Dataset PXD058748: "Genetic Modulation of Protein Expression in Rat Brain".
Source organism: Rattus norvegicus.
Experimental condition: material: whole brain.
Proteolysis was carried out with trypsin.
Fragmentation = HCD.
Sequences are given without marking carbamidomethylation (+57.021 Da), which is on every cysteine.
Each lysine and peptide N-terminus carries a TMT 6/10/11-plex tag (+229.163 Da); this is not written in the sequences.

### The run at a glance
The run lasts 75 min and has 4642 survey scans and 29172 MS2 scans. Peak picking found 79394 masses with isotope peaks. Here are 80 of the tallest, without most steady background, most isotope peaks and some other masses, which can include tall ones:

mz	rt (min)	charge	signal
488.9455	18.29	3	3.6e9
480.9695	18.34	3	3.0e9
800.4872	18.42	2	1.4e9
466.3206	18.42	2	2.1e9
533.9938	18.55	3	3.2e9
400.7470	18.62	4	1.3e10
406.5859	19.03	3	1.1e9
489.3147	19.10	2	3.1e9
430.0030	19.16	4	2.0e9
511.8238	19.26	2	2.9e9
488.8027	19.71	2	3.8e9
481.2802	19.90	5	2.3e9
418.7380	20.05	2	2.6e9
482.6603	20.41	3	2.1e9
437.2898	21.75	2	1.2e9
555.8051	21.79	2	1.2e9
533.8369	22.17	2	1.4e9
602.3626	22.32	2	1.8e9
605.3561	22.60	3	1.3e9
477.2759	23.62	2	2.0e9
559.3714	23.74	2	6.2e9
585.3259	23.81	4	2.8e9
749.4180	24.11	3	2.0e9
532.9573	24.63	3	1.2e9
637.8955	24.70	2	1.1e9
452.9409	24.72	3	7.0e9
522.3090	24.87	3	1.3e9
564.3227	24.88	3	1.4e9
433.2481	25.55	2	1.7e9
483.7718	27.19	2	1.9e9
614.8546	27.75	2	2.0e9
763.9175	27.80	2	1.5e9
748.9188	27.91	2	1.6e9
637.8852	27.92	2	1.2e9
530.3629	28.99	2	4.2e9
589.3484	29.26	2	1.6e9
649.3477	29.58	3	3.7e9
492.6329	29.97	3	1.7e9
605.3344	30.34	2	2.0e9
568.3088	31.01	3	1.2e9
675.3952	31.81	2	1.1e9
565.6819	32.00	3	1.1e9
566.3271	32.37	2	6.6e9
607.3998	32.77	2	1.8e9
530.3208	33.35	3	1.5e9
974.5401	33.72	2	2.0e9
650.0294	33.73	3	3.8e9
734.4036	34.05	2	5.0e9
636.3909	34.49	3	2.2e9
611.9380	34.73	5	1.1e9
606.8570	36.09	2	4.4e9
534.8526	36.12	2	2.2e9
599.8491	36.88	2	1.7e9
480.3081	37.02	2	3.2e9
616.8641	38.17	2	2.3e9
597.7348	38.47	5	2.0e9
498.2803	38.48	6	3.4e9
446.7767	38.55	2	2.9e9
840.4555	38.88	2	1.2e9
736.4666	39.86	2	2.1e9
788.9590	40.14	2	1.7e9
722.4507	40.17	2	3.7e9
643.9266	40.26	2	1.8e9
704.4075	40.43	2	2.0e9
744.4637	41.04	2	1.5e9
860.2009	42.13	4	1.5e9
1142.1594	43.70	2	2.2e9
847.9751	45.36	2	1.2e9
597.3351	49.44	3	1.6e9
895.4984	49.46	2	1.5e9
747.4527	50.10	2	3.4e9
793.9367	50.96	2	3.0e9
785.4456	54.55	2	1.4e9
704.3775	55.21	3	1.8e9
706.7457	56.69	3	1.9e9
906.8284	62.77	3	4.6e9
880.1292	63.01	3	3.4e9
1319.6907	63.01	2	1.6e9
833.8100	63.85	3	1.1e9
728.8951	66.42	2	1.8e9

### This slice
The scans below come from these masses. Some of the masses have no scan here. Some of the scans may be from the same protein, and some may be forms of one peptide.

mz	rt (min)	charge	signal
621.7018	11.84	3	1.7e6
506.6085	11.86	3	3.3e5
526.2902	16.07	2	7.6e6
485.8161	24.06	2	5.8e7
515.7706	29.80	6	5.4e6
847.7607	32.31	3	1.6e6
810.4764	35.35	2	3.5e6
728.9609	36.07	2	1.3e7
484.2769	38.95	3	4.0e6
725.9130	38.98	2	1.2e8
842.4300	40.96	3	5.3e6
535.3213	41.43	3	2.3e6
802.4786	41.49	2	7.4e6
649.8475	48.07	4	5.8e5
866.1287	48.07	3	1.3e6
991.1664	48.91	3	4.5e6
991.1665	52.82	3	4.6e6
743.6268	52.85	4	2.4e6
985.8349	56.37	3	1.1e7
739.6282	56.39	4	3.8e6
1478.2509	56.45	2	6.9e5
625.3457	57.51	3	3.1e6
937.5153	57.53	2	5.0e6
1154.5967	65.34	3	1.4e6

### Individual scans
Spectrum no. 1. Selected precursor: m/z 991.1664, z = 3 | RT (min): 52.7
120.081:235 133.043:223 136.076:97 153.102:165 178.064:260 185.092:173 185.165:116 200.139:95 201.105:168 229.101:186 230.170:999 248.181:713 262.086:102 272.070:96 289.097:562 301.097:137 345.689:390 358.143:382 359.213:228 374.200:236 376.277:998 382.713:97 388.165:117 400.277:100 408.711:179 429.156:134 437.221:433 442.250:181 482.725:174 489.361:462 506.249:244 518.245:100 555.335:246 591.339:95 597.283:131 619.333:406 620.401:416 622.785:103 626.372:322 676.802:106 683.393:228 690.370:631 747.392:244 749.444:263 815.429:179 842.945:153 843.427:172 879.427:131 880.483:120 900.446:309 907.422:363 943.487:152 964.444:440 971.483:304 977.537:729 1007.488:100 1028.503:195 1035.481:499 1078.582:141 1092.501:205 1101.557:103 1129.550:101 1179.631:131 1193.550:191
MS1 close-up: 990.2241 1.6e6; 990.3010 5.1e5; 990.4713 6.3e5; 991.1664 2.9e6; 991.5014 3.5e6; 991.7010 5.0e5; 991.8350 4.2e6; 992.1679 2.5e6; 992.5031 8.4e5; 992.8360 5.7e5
Assignment: EM[+15.9949]LAGCGAGTCQVIVTTPMEMLK
Estimated confidence: 99%
Source protein: Mitochondrial glutamate carrier 1 (Slc25a22, A0A0G2K5L2)
Peaks accounted for:
imm C(cam): 133.04
internal PM-CO: 201.11
internal PM: 229.10
whole tag: 230.17
internal TC: 262.09
internal CQ: 289.10
internal PME: 358.14
b1: 359.21
y1: 376.28
internal CQV: 388.17
b2-CH4SO: 442.25
y2: 489.36
b2: 506.25
b3-CH4SO: 555.34
a3: 591.34
b3: 619.33
y3: 620.40
b4-CH4SO: 626.37
b5-CH4SO: 683.39
b4: 690.37
b5: 747.39
y4: 749.44
b6-CH4SO: 843.43
a6: 879.43
y5: 880.48
b7-CH4SO: 900.45
b6: 907.42
b7: 964.44
b8-CH4SO: 971.48
y6: 977.54
a8: 1007.49
b9-CH4SO: 1028.50
b8: 1035.48
y7: 1078.58
b9: 1092.50
b10-CH4SO: 1129.55
y8: 1179.63
b10: 1193.55

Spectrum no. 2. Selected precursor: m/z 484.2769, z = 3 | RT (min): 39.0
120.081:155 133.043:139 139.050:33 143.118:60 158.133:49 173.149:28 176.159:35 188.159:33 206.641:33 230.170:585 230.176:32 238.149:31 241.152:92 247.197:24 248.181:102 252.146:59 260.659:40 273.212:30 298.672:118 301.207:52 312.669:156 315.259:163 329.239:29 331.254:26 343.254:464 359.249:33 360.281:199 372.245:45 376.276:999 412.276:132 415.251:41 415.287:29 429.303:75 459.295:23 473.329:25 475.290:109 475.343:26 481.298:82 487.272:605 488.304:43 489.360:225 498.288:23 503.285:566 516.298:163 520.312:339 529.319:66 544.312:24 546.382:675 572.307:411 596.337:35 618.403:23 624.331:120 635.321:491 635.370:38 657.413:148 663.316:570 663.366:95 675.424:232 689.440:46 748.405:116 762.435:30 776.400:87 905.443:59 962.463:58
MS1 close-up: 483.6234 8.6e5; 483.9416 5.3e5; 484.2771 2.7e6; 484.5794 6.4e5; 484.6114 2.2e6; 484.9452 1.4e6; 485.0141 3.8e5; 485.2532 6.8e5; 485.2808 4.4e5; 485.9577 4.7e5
Assignment: ICCLEGLK
Estimated confidence: 99%
Source protein: Voltage-dependent calcium channel gamma-8 subunit (Cacng8, Q8VHW5)
Peaks accounted for:
imm C(cam): 133.04
whole tag: 230.17
a1: 315.26
b1: 343.25
y1-NH3: 359.25
y1: 376.28
a2: 475.29
y2: 489.36
b2: 503.29
y3: 546.38
a3: 635.32
y4-H2O: 657.41
b3: 663.32
y4: 675.42
a4: 748.41
b4: 776.40
b5: 905.44
b6: 962.46

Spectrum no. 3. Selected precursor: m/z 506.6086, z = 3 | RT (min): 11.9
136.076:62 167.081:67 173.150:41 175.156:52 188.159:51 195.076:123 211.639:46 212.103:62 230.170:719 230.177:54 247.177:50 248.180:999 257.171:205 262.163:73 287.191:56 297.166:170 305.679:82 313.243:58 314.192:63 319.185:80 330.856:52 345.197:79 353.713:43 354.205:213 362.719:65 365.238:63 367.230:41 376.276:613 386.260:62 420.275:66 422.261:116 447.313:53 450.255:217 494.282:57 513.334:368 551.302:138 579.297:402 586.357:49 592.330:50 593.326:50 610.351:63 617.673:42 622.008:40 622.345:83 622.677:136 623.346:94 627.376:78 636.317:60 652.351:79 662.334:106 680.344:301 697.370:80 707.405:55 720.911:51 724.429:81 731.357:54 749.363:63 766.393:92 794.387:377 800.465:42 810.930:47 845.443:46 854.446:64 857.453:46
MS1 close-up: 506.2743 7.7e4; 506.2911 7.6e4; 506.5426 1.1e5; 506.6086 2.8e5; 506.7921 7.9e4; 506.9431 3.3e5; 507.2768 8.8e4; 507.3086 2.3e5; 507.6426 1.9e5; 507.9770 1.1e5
Assignment: GYETNPNHK
Estimated confidence: 99%
Source protein: SAFB-like transcription modulator (Sltm, A0A0G2K904)
Peaks accounted for:
imm Y: 136.08
internal NP: 212.10
whole tag: 230.17
y2++: 257.17
b1: 287.19
y3-NH3++: 305.68
y3++: 314.19
y4-NH3++: 354.21
y4++: 362.72
y1: 376.28
a2: 422.26
b2: 450.26
y2: 513.33
a3: 551.30
b3: 579.30
y3-NH3: 610.35
y3: 627.38
a4: 652.35
b4-H2O: 662.33
b4: 680.34
y4-NH3: 707.41
y4: 724.43
a5: 766.39
b5: 794.39

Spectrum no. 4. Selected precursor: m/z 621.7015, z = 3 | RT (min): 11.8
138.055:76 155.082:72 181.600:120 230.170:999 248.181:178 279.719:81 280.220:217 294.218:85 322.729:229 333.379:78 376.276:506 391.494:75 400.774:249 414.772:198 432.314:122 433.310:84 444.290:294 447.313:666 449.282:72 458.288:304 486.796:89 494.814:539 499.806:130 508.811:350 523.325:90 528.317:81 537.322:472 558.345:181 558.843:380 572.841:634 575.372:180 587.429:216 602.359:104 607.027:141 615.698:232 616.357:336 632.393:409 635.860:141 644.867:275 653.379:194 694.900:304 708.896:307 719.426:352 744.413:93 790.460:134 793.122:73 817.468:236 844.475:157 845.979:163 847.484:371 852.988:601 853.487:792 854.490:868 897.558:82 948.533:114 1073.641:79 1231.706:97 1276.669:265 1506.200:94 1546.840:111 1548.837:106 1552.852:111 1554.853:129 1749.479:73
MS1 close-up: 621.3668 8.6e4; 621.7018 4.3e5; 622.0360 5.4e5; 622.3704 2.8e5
Assignment: KGPSSTGASGQAK
Estimated confidence: 99%
Source protein: SAFB-like transcription modulator (Sltm, A0A0G2K904)
Peaks accounted for:
internal GP: 155.08
whole tag: 230.17
b1++: 294.22
b2++: 322.73
y1: 376.28
b4++: 414.77
y2: 447.31
b5-H2O++: 449.28
b5++: 458.29
b6-H2O++: 499.81
b6++: 508.81
b7-H2O++: 528.32
b7++: 537.32
y3-NH3: 558.35
b8++: 572.84
y3: 575.37
b1: 587.43
precursor-H2O+++: 615.70
b9++: 616.36
y4: 632.39
b10-H2O++: 635.86
b10++: 644.87
b11++: 708.90
y5: 719.43
b12++: 744.41
y6: 790.46
y7: 847.48
b5-H2O: 897.56
y8: 948.53
b7: 1073.64
b9: 1231.71
y12: 1276.67

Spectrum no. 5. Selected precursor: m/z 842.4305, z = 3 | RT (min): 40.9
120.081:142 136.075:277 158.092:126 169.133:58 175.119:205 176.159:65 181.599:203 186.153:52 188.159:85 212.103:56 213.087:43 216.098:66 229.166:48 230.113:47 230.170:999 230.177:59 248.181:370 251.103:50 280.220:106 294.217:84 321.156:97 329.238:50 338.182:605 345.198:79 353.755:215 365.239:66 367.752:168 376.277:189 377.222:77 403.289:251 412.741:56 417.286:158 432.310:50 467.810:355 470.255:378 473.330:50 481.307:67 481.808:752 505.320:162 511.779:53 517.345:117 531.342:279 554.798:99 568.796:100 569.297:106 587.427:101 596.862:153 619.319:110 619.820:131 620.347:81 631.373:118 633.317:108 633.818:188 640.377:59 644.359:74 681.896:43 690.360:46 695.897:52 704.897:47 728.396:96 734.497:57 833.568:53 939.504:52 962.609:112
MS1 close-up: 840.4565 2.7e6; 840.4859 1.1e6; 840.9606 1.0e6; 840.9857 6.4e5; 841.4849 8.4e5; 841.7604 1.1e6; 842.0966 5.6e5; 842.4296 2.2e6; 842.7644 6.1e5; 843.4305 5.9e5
Assignment: KFVEVMSEYNATQSDYR
Estimated confidence: 99%
Source protein: Syntaxin-1A (Stx1a, P32851)
Peaks accounted for:
imm F: 120.08
imm Y: 136.08
y1-NH3: 158.09
y1: 175.12
whole tag: 230.17
b1++: 294.22
y2-NH3: 321.16
y2: 338.18
b2++: 367.75
b3++: 417.29
b4++: 481.81
b5++: 531.34
b1: 587.43
b6++: 596.86
b7-H2O++: 631.37
b7++: 640.38
b8-H2O++: 695.90
b8++: 704.90
b2: 734.50
b3: 833.57
b4: 962.61

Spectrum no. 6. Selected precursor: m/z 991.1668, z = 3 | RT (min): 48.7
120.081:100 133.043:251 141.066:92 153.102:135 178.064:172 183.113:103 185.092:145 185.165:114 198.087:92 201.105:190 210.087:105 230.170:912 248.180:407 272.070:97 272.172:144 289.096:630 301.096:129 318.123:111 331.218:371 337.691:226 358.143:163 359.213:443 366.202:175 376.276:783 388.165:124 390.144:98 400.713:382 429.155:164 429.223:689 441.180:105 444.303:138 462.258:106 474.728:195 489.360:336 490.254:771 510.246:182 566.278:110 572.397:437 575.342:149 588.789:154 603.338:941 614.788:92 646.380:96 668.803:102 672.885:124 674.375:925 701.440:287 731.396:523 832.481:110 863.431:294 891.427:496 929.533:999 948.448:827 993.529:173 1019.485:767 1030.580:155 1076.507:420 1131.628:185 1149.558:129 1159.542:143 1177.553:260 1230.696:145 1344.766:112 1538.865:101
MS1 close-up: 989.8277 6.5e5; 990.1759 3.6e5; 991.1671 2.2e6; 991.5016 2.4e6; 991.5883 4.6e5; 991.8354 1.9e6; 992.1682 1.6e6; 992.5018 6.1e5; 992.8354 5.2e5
The same precursor as scan 1, but 4 min earlier. A modification may sit on another residue here, which would move the fragments between the two sites. Recurring here: scan 1's b1, y1 and y2.
Assignment: EMLAGCGAGTCQVIVTTPMEM[+15.9949]LK
Estimated confidence: 50%
Also possible: EMLAGCGAGTCQVIVTTPM[+15.9949]EMLK (confidence 45%)
Source protein: Mitochondrial glutamate carrier 1 (Slc25a22, A0A0G2K5L2)
Fragments explained for the first candidate:
imm C(cam): 133.04
whole tag: 230.17
internal CQ: 289.10
a1: 331.22
internal PME: 358.14
b1: 359.21
y1: 376.28
internal CQV: 388.17
internal TCQ: 390.14
a2: 462.26
y2: 489.36
b2: 490.25
y3-CH4SO: 572.40
a3: 575.34
b3: 603.34
a4: 646.38
b4: 674.38
y4-CH4SO: 701.44
b5: 731.40
y5-CH4SO: 832.48
a6: 863.43
b6: 891.43
y6-CH4SO: 929.53
b7: 948.45
y6: 993.53
b8: 1019.49
y7-CH4SO: 1030.58
b9: 1076.51
y8-CH4SO: 1131.63
y19++: 1149.56
b10-H2O: 1159.54
b10: 1177.55
y9-CH4SO: 1230.70

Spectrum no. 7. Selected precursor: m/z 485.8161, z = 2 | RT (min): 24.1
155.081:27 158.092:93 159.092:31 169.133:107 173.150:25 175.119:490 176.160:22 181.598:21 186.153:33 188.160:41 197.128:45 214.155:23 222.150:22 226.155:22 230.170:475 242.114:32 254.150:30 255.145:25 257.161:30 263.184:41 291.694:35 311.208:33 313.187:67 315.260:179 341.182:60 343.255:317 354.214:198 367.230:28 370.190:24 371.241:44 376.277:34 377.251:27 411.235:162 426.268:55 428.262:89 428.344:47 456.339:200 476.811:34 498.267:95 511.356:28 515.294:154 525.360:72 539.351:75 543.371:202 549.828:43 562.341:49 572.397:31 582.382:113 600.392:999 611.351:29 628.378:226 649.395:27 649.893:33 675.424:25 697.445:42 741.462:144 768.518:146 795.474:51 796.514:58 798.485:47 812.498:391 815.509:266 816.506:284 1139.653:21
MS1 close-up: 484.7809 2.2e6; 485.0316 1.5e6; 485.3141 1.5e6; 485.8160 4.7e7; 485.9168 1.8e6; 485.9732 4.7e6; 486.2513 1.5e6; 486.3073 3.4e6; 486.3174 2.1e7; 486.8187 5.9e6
Assignment: LISGPVR
Estimated confidence: 99%
Source protein: Intersectin-1 (Itsn1, Q9WVE9)
Peaks accounted for:
internal GP: 155.08
y1-NH3: 158.09
internal PV-CO: 169.13
y1: 175.12
internal PV: 197.13
whole tag: 230.17
internal SGP: 242.11
internal GPV: 254.15
y2-NH3: 257.16
a1: 315.26
internal SGPV: 341.18
b1: 343.26
y3-NH3: 354.21
y3: 371.24
y4-NH3: 411.24
y4: 428.26
a2: 428.34
b2: 456.34
precursor-H2O++: 476.81
y5-NH3: 498.27
y5: 515.29
b3-H2O: 525.36
b3: 543.37
a4: 572.40
b4-H2O: 582.38
b4: 600.39
y6-NH3: 611.35
y6: 628.38
b5: 697.45
a6: 768.52
b6: 796.51

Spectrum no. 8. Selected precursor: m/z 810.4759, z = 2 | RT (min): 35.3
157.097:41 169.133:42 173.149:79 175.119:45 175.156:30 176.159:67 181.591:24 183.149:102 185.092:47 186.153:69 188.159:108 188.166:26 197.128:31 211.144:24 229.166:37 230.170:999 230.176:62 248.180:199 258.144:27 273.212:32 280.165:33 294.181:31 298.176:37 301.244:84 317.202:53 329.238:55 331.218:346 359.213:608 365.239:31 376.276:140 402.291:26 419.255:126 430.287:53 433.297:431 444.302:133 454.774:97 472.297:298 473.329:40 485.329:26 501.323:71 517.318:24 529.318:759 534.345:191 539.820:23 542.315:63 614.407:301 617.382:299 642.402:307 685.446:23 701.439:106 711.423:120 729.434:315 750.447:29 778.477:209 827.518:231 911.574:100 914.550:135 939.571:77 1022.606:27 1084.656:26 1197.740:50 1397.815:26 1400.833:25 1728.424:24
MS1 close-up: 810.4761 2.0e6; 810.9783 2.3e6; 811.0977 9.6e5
Assignment: ELGISPIM[+15.9949]TGK
Estimated confidence: 99%
Source protein: F-actin monooxygenase (Mical3, A0A8I6A4K7)
Peaks accounted for:
internal SP-CO: 157.10
internal PI-CO: 183.15
internal SP: 185.09
internal PI: 211.14
whole tag: 230.17
internal GIS: 258.14
internal ISP-H2O: 280.17
internal ISP: 298.18
a1: 331.22
b1: 359.21
y1: 376.28
y2: 433.30
a2: 444.30
b2: 472.30
a3: 501.32
y3-NH3: 517.32
b3: 529.32
y3: 534.35
a4: 614.41
y4-CH4SO: 617.38
b4: 642.40
a5: 701.44
b5-H2O: 711.42
b5: 729.43
precursor-CH4SO++: 778.48
y6-CH4SO: 827.52
a7: 911.57
y7-CH4SO: 914.55
b7: 939.57
b8-CH4SO: 1022.61
y9-CH4SO: 1084.66
y10-CH4SO: 1197.74

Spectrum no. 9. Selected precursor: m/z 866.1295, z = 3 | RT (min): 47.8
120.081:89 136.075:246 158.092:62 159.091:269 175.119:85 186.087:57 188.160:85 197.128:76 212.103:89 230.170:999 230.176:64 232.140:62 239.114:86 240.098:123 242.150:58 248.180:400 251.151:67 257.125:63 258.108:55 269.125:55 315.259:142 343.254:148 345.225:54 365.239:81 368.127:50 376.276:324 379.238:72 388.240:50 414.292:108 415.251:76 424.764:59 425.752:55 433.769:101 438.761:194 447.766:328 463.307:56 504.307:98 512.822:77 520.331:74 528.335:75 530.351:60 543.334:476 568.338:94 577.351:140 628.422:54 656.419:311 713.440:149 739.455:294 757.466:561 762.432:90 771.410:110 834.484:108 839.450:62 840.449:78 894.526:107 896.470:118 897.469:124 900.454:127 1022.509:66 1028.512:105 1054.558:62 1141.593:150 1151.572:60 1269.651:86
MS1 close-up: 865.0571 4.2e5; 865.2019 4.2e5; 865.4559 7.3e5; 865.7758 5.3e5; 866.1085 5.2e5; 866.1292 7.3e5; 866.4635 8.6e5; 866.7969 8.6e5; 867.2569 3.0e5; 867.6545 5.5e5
Assignment: IAEITHLQQQLQESQQM[+15.9949]LGR
Estimated confidence: 99%
Source protein: Intersectin-1 (Itsn1, Q9WVE9)
Peaks accounted for:
y1-NH3: 158.09
y1: 175.12
whole tag: 230.17
y2: 232.14
a1: 315.26
b1: 343.25
y3: 345.23
b2: 414.29
b6-H2O++: 438.76
b6++: 447.77
b7++: 504.31
b3: 543.33
b8++: 568.34
a4: 628.42
b4: 656.42
b5-H2O: 739.46
b5: 757.47
y7-CH4SO: 771.41
b6: 894.53
y8-CH4SO: 900.45
y9-CH4SO: 1028.51
y10-CH4SO: 1141.59
y11-CH4SO: 1269.65

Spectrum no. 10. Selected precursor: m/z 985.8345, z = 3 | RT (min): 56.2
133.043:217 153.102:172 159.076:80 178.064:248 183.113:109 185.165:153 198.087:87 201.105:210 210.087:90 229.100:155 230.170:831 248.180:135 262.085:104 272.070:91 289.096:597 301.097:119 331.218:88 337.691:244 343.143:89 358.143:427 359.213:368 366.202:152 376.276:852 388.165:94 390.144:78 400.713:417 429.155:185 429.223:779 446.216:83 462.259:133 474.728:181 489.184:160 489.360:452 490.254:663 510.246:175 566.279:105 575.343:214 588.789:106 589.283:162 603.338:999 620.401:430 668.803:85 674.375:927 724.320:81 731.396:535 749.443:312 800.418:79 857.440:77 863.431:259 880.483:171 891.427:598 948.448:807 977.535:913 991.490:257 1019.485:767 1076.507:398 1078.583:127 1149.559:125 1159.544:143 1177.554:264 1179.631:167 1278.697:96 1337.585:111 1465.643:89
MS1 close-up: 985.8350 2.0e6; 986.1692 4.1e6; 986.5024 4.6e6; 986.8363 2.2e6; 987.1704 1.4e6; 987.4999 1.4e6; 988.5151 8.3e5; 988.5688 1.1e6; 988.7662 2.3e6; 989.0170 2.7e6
Compared with scan 1, this peptide measures about 16.00 Da lighter. The peaks in common include scan 1's y1, y2, y3, y4, y5, y6, y7 and y8. Moved by the same mass: that scan's b2 to 490.25, b3 to 603.34, b4 to 674.38, b5 to 731.40, b6 to 891.43.
Assignment: EMLAGCGAGTCQVIVTTPMEMLK
Estimated confidence: 99%
Source protein: Mitochondrial glutamate carrier 1 (Slc25a22, A0A0G2K5L2)
Peaks accounted for:
imm C(cam): 133.04
internal GT: 159.08
internal PM-CO: 201.11
internal PM: 229.10
whole tag: 230.17
internal TC: 262.09
internal CQ: 289.10
a1: 331.22
internal PME: 358.14
b1: 359.21
y1: 376.28
internal CQV: 388.17
internal TCQ: 390.14
a2: 462.26
internal PMEM: 489.18
y2: 489.36
b2: 490.25
a3: 575.34
b3: 603.34
y3: 620.40
b4: 674.38
b5: 731.40
y4: 749.44
a6: 863.43
y5: 880.48
b6: 891.43
b7: 948.45
y6: 977.54
a8: 991.49
b8: 1019.49
b9: 1076.51
y7: 1078.58
a10: 1149.56
b10-H2O: 1159.54
b10: 1177.55
y8: 1179.63
y9: 1278.70
b11: 1337.59
b12: 1465.64

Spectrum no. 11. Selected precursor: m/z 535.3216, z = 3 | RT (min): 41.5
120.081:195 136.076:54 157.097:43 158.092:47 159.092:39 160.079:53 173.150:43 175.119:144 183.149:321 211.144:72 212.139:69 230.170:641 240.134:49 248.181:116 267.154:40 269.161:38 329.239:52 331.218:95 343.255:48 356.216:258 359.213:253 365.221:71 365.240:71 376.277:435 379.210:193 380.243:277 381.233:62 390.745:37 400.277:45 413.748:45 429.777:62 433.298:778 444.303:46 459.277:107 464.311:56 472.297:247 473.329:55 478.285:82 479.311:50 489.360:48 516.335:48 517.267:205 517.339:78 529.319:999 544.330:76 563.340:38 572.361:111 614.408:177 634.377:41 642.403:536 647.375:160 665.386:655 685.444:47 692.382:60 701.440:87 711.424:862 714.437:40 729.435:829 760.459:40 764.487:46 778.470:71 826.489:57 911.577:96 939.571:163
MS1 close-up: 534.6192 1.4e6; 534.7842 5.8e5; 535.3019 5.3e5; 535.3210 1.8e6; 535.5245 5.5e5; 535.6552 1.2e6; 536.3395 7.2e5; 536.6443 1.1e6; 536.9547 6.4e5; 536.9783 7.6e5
Relative to scan 8, the neutral mass is about 15.99 Da lighter. Recurring here: that scan's b1, b2, b3, b4, b5, b7, y1 and y2.
Assignment: ELGISPIMTGK
Estimated confidence: 99%
Source protein: F-actin monooxygenase (Mical3, A0A8I6A4K7)
Peaks accounted for:
internal PI-CO: 183.15
internal PI: 211.14
whole tag: 230.17
a1: 331.22
b1: 359.21
y1: 376.28
y2: 433.30
a2: 444.30
b2: 472.30
y3-H2O: 516.34
b3: 529.32
a4: 614.41
b4: 642.40
y4-H2O: 647.38
y4: 665.39
a5: 701.44
b5-H2O: 711.42
b5: 729.44
y5-H2O: 760.46
y5: 778.47
b6: 826.49
a7: 911.58
b7: 939.57

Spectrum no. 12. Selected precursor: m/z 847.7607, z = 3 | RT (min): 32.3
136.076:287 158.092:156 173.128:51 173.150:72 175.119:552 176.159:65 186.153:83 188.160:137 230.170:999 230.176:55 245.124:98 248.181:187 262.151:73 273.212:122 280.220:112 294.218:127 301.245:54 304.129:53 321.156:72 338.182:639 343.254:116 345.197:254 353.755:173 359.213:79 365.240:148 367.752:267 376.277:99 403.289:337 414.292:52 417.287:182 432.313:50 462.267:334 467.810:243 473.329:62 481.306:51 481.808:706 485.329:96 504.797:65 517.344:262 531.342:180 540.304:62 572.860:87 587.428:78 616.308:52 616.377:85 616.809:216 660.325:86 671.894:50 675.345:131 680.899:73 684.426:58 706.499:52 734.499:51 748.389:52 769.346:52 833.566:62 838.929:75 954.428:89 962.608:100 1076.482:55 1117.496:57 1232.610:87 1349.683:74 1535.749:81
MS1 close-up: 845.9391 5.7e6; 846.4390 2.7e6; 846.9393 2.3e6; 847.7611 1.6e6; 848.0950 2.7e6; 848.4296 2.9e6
Compared with scan 5, the neutral mass is about 15.99 Da heavier. Shared peaks include scan 5's b2++, b3, b3++, b4, b4++, b5++, y1 and y2.
Assignment: KFVEVM[+15.9949]SEYNATQSDYR
Estimated confidence: 99%
Source protein: Syntaxin-1A (Stx1a, P32851)
Peaks accounted for:
imm Y: 136.08
y1-NH3: 158.09
y1: 175.12
whole tag: 230.17
b1++: 294.22
y2-NH3: 321.16
y2: 338.18
b2++: 367.75
b3++: 417.29
b4++: 481.81
b5++: 531.34
b1: 587.43
a2: 706.50
b2: 734.50
y6: 769.35
b3: 833.57
y8: 954.43
b4: 962.61
y9: 1117.50

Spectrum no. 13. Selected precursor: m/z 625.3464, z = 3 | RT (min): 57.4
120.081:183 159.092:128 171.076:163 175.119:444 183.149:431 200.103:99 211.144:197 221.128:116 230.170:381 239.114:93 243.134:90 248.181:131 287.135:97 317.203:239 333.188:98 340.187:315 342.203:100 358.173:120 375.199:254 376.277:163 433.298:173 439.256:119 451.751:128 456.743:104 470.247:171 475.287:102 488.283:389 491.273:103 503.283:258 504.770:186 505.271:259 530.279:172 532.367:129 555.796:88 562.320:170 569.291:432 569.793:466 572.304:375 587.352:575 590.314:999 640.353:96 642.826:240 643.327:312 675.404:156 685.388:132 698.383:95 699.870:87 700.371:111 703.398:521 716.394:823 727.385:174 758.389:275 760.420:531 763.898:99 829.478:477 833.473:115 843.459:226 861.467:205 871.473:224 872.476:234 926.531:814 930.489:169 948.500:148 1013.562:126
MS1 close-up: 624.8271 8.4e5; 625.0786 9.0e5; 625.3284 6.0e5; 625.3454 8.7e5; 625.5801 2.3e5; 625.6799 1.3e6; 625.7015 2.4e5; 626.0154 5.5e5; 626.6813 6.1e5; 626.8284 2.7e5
Assignment: SWSLGTSPLEVLAER
Estimated confidence: 99%
Source protein: F-actin monooxygenase (Mical3, A0A8I6A4K7)
Peaks accounted for:
imm W: 159.09
y1: 175.12
internal PL-CO: 183.15
internal PL: 211.14
whole tag: 230.17
internal LE: 243.13
y2-NH3: 287.14
b1: 317.20
internal PLE: 340.19
internal LEV: 342.20
y3-NH3: 358.17
y3: 375.20
internal PLEV: 439.26
a2: 475.29
y4: 488.28
b2: 503.28
a3: 562.32
b3-H2O: 572.30
y5: 587.35
b3: 590.31
a4: 675.40
b4-H2O: 685.39
y6-H2O: 698.38
b4: 703.40
y6: 716.39
b5: 760.42
y7: 829.48
a6: 833.47
b6-H2O: 843.46
b6: 861.47
y8: 926.53
b7-H2O: 930.49
b7: 948.50
y9: 1013.56

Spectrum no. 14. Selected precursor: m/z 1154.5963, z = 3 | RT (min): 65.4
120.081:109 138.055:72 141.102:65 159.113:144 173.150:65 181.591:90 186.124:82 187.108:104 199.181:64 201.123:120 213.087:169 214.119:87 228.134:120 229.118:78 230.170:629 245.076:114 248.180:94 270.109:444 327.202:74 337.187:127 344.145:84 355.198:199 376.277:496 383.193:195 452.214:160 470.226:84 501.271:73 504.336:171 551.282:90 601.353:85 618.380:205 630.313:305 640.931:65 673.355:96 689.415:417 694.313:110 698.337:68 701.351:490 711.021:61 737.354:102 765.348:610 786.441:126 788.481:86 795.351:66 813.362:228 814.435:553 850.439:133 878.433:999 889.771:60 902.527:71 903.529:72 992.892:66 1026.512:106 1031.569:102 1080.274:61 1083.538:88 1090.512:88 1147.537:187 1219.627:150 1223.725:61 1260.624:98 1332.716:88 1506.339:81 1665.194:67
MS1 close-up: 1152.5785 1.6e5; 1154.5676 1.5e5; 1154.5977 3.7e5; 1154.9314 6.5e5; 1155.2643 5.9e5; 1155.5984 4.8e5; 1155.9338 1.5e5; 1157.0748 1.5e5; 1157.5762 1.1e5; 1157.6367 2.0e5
Assignment: GMM[+15.9949]EALPDGLSVEDILNVLGMENVANQK
Estimated confidence: 55%
Also possible: GM[+15.9949]MEALPDGLSVEDILNVLGMENVANQK (confidence 45%)
Source protein: Secretogranin-2 (Scg2, P10362)
Fragments explained for the first candidate:
whole tag: 230.17
internal PDG: 270.11
internal LNV: 327.20
internal VED: 344.15
y1: 376.28
internal LPDG: 383.19
internal PDGLS: 470.23
b3-CH4SO: 501.27
y2: 504.34
y3-NH3: 601.35
y3: 618.38
b4-CH4SO: 630.31
y4: 689.42
b4: 694.31
b5-CH4SO: 701.35
a5: 737.35
b5: 765.35
y5: 788.48
b6-CH4SO: 814.44
a6: 850.44
b6: 878.43
y6: 902.53
y6 M+1: 903.53
b8-CH4SO: 1026.51
y7: 1031.57
b9-CH4SO: 1083.54
b8: 1090.51
b9: 1147.54
y9: 1219.63
b10: 1260.62
y10: 1332.72

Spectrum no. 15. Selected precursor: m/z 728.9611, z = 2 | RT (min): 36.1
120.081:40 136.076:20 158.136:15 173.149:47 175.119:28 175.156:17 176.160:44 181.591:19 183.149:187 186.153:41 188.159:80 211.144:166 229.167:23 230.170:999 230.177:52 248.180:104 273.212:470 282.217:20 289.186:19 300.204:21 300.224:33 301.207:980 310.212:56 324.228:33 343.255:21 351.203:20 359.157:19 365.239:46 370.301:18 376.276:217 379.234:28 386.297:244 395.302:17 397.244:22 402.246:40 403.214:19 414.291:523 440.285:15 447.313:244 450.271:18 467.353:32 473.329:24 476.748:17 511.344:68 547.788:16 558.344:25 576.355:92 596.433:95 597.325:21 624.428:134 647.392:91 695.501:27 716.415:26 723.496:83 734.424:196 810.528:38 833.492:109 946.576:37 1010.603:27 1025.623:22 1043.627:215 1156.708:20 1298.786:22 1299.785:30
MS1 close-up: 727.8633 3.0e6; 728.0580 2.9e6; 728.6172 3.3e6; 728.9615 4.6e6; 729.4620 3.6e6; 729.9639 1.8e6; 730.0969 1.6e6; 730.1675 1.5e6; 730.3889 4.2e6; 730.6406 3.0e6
Assignment: ALPLVSAEAK
Estimated confidence: 99%
Source protein: F-actin monooxygenase (Mical3, A0A8I6A4K7)
Peaks accounted for:
internal LP-CO: 183.15
internal LP: 211.14
whole tag: 230.17
a1: 273.21
b1: 301.21
internal PLV: 310.21
internal LPL: 324.23
internal SAEA: 359.16
y1: 376.28
a2: 386.30
internal PLVS: 397.24
b2: 414.29
y2: 447.31
b3: 511.34
y3-H2O: 558.34
y3: 576.36
a4: 596.43
internal PLVSAE: 597.33
b4: 624.43
y4: 647.39
a5: 695.50
y5-H2O: 716.42
b5: 723.50
y5: 734.42
b6: 810.53
y6: 833.49
y7: 946.58
b8: 1010.60
y8-H2O: 1025.62
y8: 1043.63
y9: 1156.71

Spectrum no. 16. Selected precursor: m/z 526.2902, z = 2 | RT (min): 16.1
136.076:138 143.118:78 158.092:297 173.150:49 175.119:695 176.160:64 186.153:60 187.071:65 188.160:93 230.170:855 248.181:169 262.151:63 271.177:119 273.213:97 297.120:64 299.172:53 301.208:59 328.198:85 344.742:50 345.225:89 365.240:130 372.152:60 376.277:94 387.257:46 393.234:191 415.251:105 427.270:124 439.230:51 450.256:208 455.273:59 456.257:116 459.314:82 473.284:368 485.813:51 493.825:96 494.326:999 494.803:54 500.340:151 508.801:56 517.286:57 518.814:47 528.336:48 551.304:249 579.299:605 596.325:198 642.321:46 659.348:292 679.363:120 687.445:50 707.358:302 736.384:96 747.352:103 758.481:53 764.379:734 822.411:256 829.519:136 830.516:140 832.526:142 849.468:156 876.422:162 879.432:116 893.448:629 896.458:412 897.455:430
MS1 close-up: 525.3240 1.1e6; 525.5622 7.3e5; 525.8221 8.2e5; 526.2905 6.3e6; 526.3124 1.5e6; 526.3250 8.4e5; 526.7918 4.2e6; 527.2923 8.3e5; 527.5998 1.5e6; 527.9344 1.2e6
Assignment: YGEQGLR
Estimated confidence: 99%
Source protein: DnaJ homolog subfamily A member 2 (Dnaja2, F7F428)
Peaks accounted for:
imm Y: 136.08
y1-NH3: 158.09
y1: 175.12
internal GE: 187.07
whole tag: 230.17
y2-NH3: 271.18
internal QGL: 299.17
y3-NH3: 328.20
y3: 345.23
a1: 365.24
internal GEQG: 372.15
b1: 393.23
b2: 450.26
y4-H2O: 455.27
y4-NH3: 456.26
y4: 473.28
precursor-H2O++: 517.29
a3: 551.30
b3: 579.30
y6-NH3: 642.32
y6: 659.35
a4: 679.36
b4: 707.36
a5: 736.38
b5-NH3: 747.35
b5: 764.38

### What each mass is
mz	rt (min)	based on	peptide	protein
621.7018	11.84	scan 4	KGPSSTGASGQAK	Sltm
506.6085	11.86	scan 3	GYETNPNHK	Sltm
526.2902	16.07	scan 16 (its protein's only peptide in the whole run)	YGEQGLR	Dnaja2 (rests on one peptide)
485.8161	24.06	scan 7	LISGPVR	Itsn1
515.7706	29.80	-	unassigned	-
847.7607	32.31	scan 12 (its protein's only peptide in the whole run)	KFVEVM[+15.9949]SEYNATQSDYR	Stx1a (rests on one peptide)
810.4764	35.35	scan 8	ELGISPIM[+15.9949]TGK	Mical3
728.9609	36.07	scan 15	ALPLVSAEAK	Mical3
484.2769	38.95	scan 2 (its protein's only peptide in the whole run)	ICCLEGLK	Cacng8 (rests on one peptide)
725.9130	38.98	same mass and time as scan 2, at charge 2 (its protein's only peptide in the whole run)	ICCLEGLK	Cacng8 (rests on one peptide)
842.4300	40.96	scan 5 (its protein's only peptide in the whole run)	KFVEVMSEYNATQSDYR	Stx1a (rests on one peptide)
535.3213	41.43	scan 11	ELGISPIMTGK	Mical3
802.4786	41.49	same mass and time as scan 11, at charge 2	ELGISPIMTGK	Mical3
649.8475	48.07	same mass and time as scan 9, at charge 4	IAEITHLQQQLQESQQM[+15.9949]LGR	Itsn1
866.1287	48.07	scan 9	IAEITHLQQQLQESQQM[+15.9949]LGR	Itsn1
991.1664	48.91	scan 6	EMLAGCGAGTCQVIVTTPMEM[+15.9949]LK (site uncertain)	Slc25a22
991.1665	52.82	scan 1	EM[+15.9949]LAGCGAGTCQVIVTTPMEMLK	Slc25a22
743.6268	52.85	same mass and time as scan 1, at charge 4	EM[+15.9949]LAGCGAGTCQVIVTTPMEMLK	Slc25a22
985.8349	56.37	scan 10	EMLAGCGAGTCQVIVTTPMEMLK	Slc25a22
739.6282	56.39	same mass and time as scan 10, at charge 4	EMLAGCGAGTCQVIVTTPMEMLK	Slc25a22
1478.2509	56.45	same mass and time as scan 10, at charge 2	EMLAGCGAGTCQVIVTTPMEMLK	Slc25a22
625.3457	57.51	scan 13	SWSLGTSPLEVLAER	Mical3
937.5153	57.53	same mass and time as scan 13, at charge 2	SWSLGTSPLEVLAER	Mical3
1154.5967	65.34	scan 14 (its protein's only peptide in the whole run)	GMM[+15.9949]EALPDGLSVEDILNVLGMENVANQK (site uncertain)	Scg2 (rests on one peptide)

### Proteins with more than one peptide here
- Scans 3 and 4: 2 peptides of SAFB-like transcription modulator (Sltm, A0A0G2K904). These scans cover residues 298-306 and 342-354 of its 1034 residues.
- Scans 7 and 9: 2 peptides of Intersectin-1 (Itsn1, Q9WVE9). These scans cover residues 520-539 and 960-966 of its 1713 residues.
- Scans 8, 11, 13 and 15: 3 peptides of F-actin monooxygenase (Mical3, A0A8I6A4K7). These scans cover residues 427-441, 589-599 and 1783-1792 of its 2200 residues.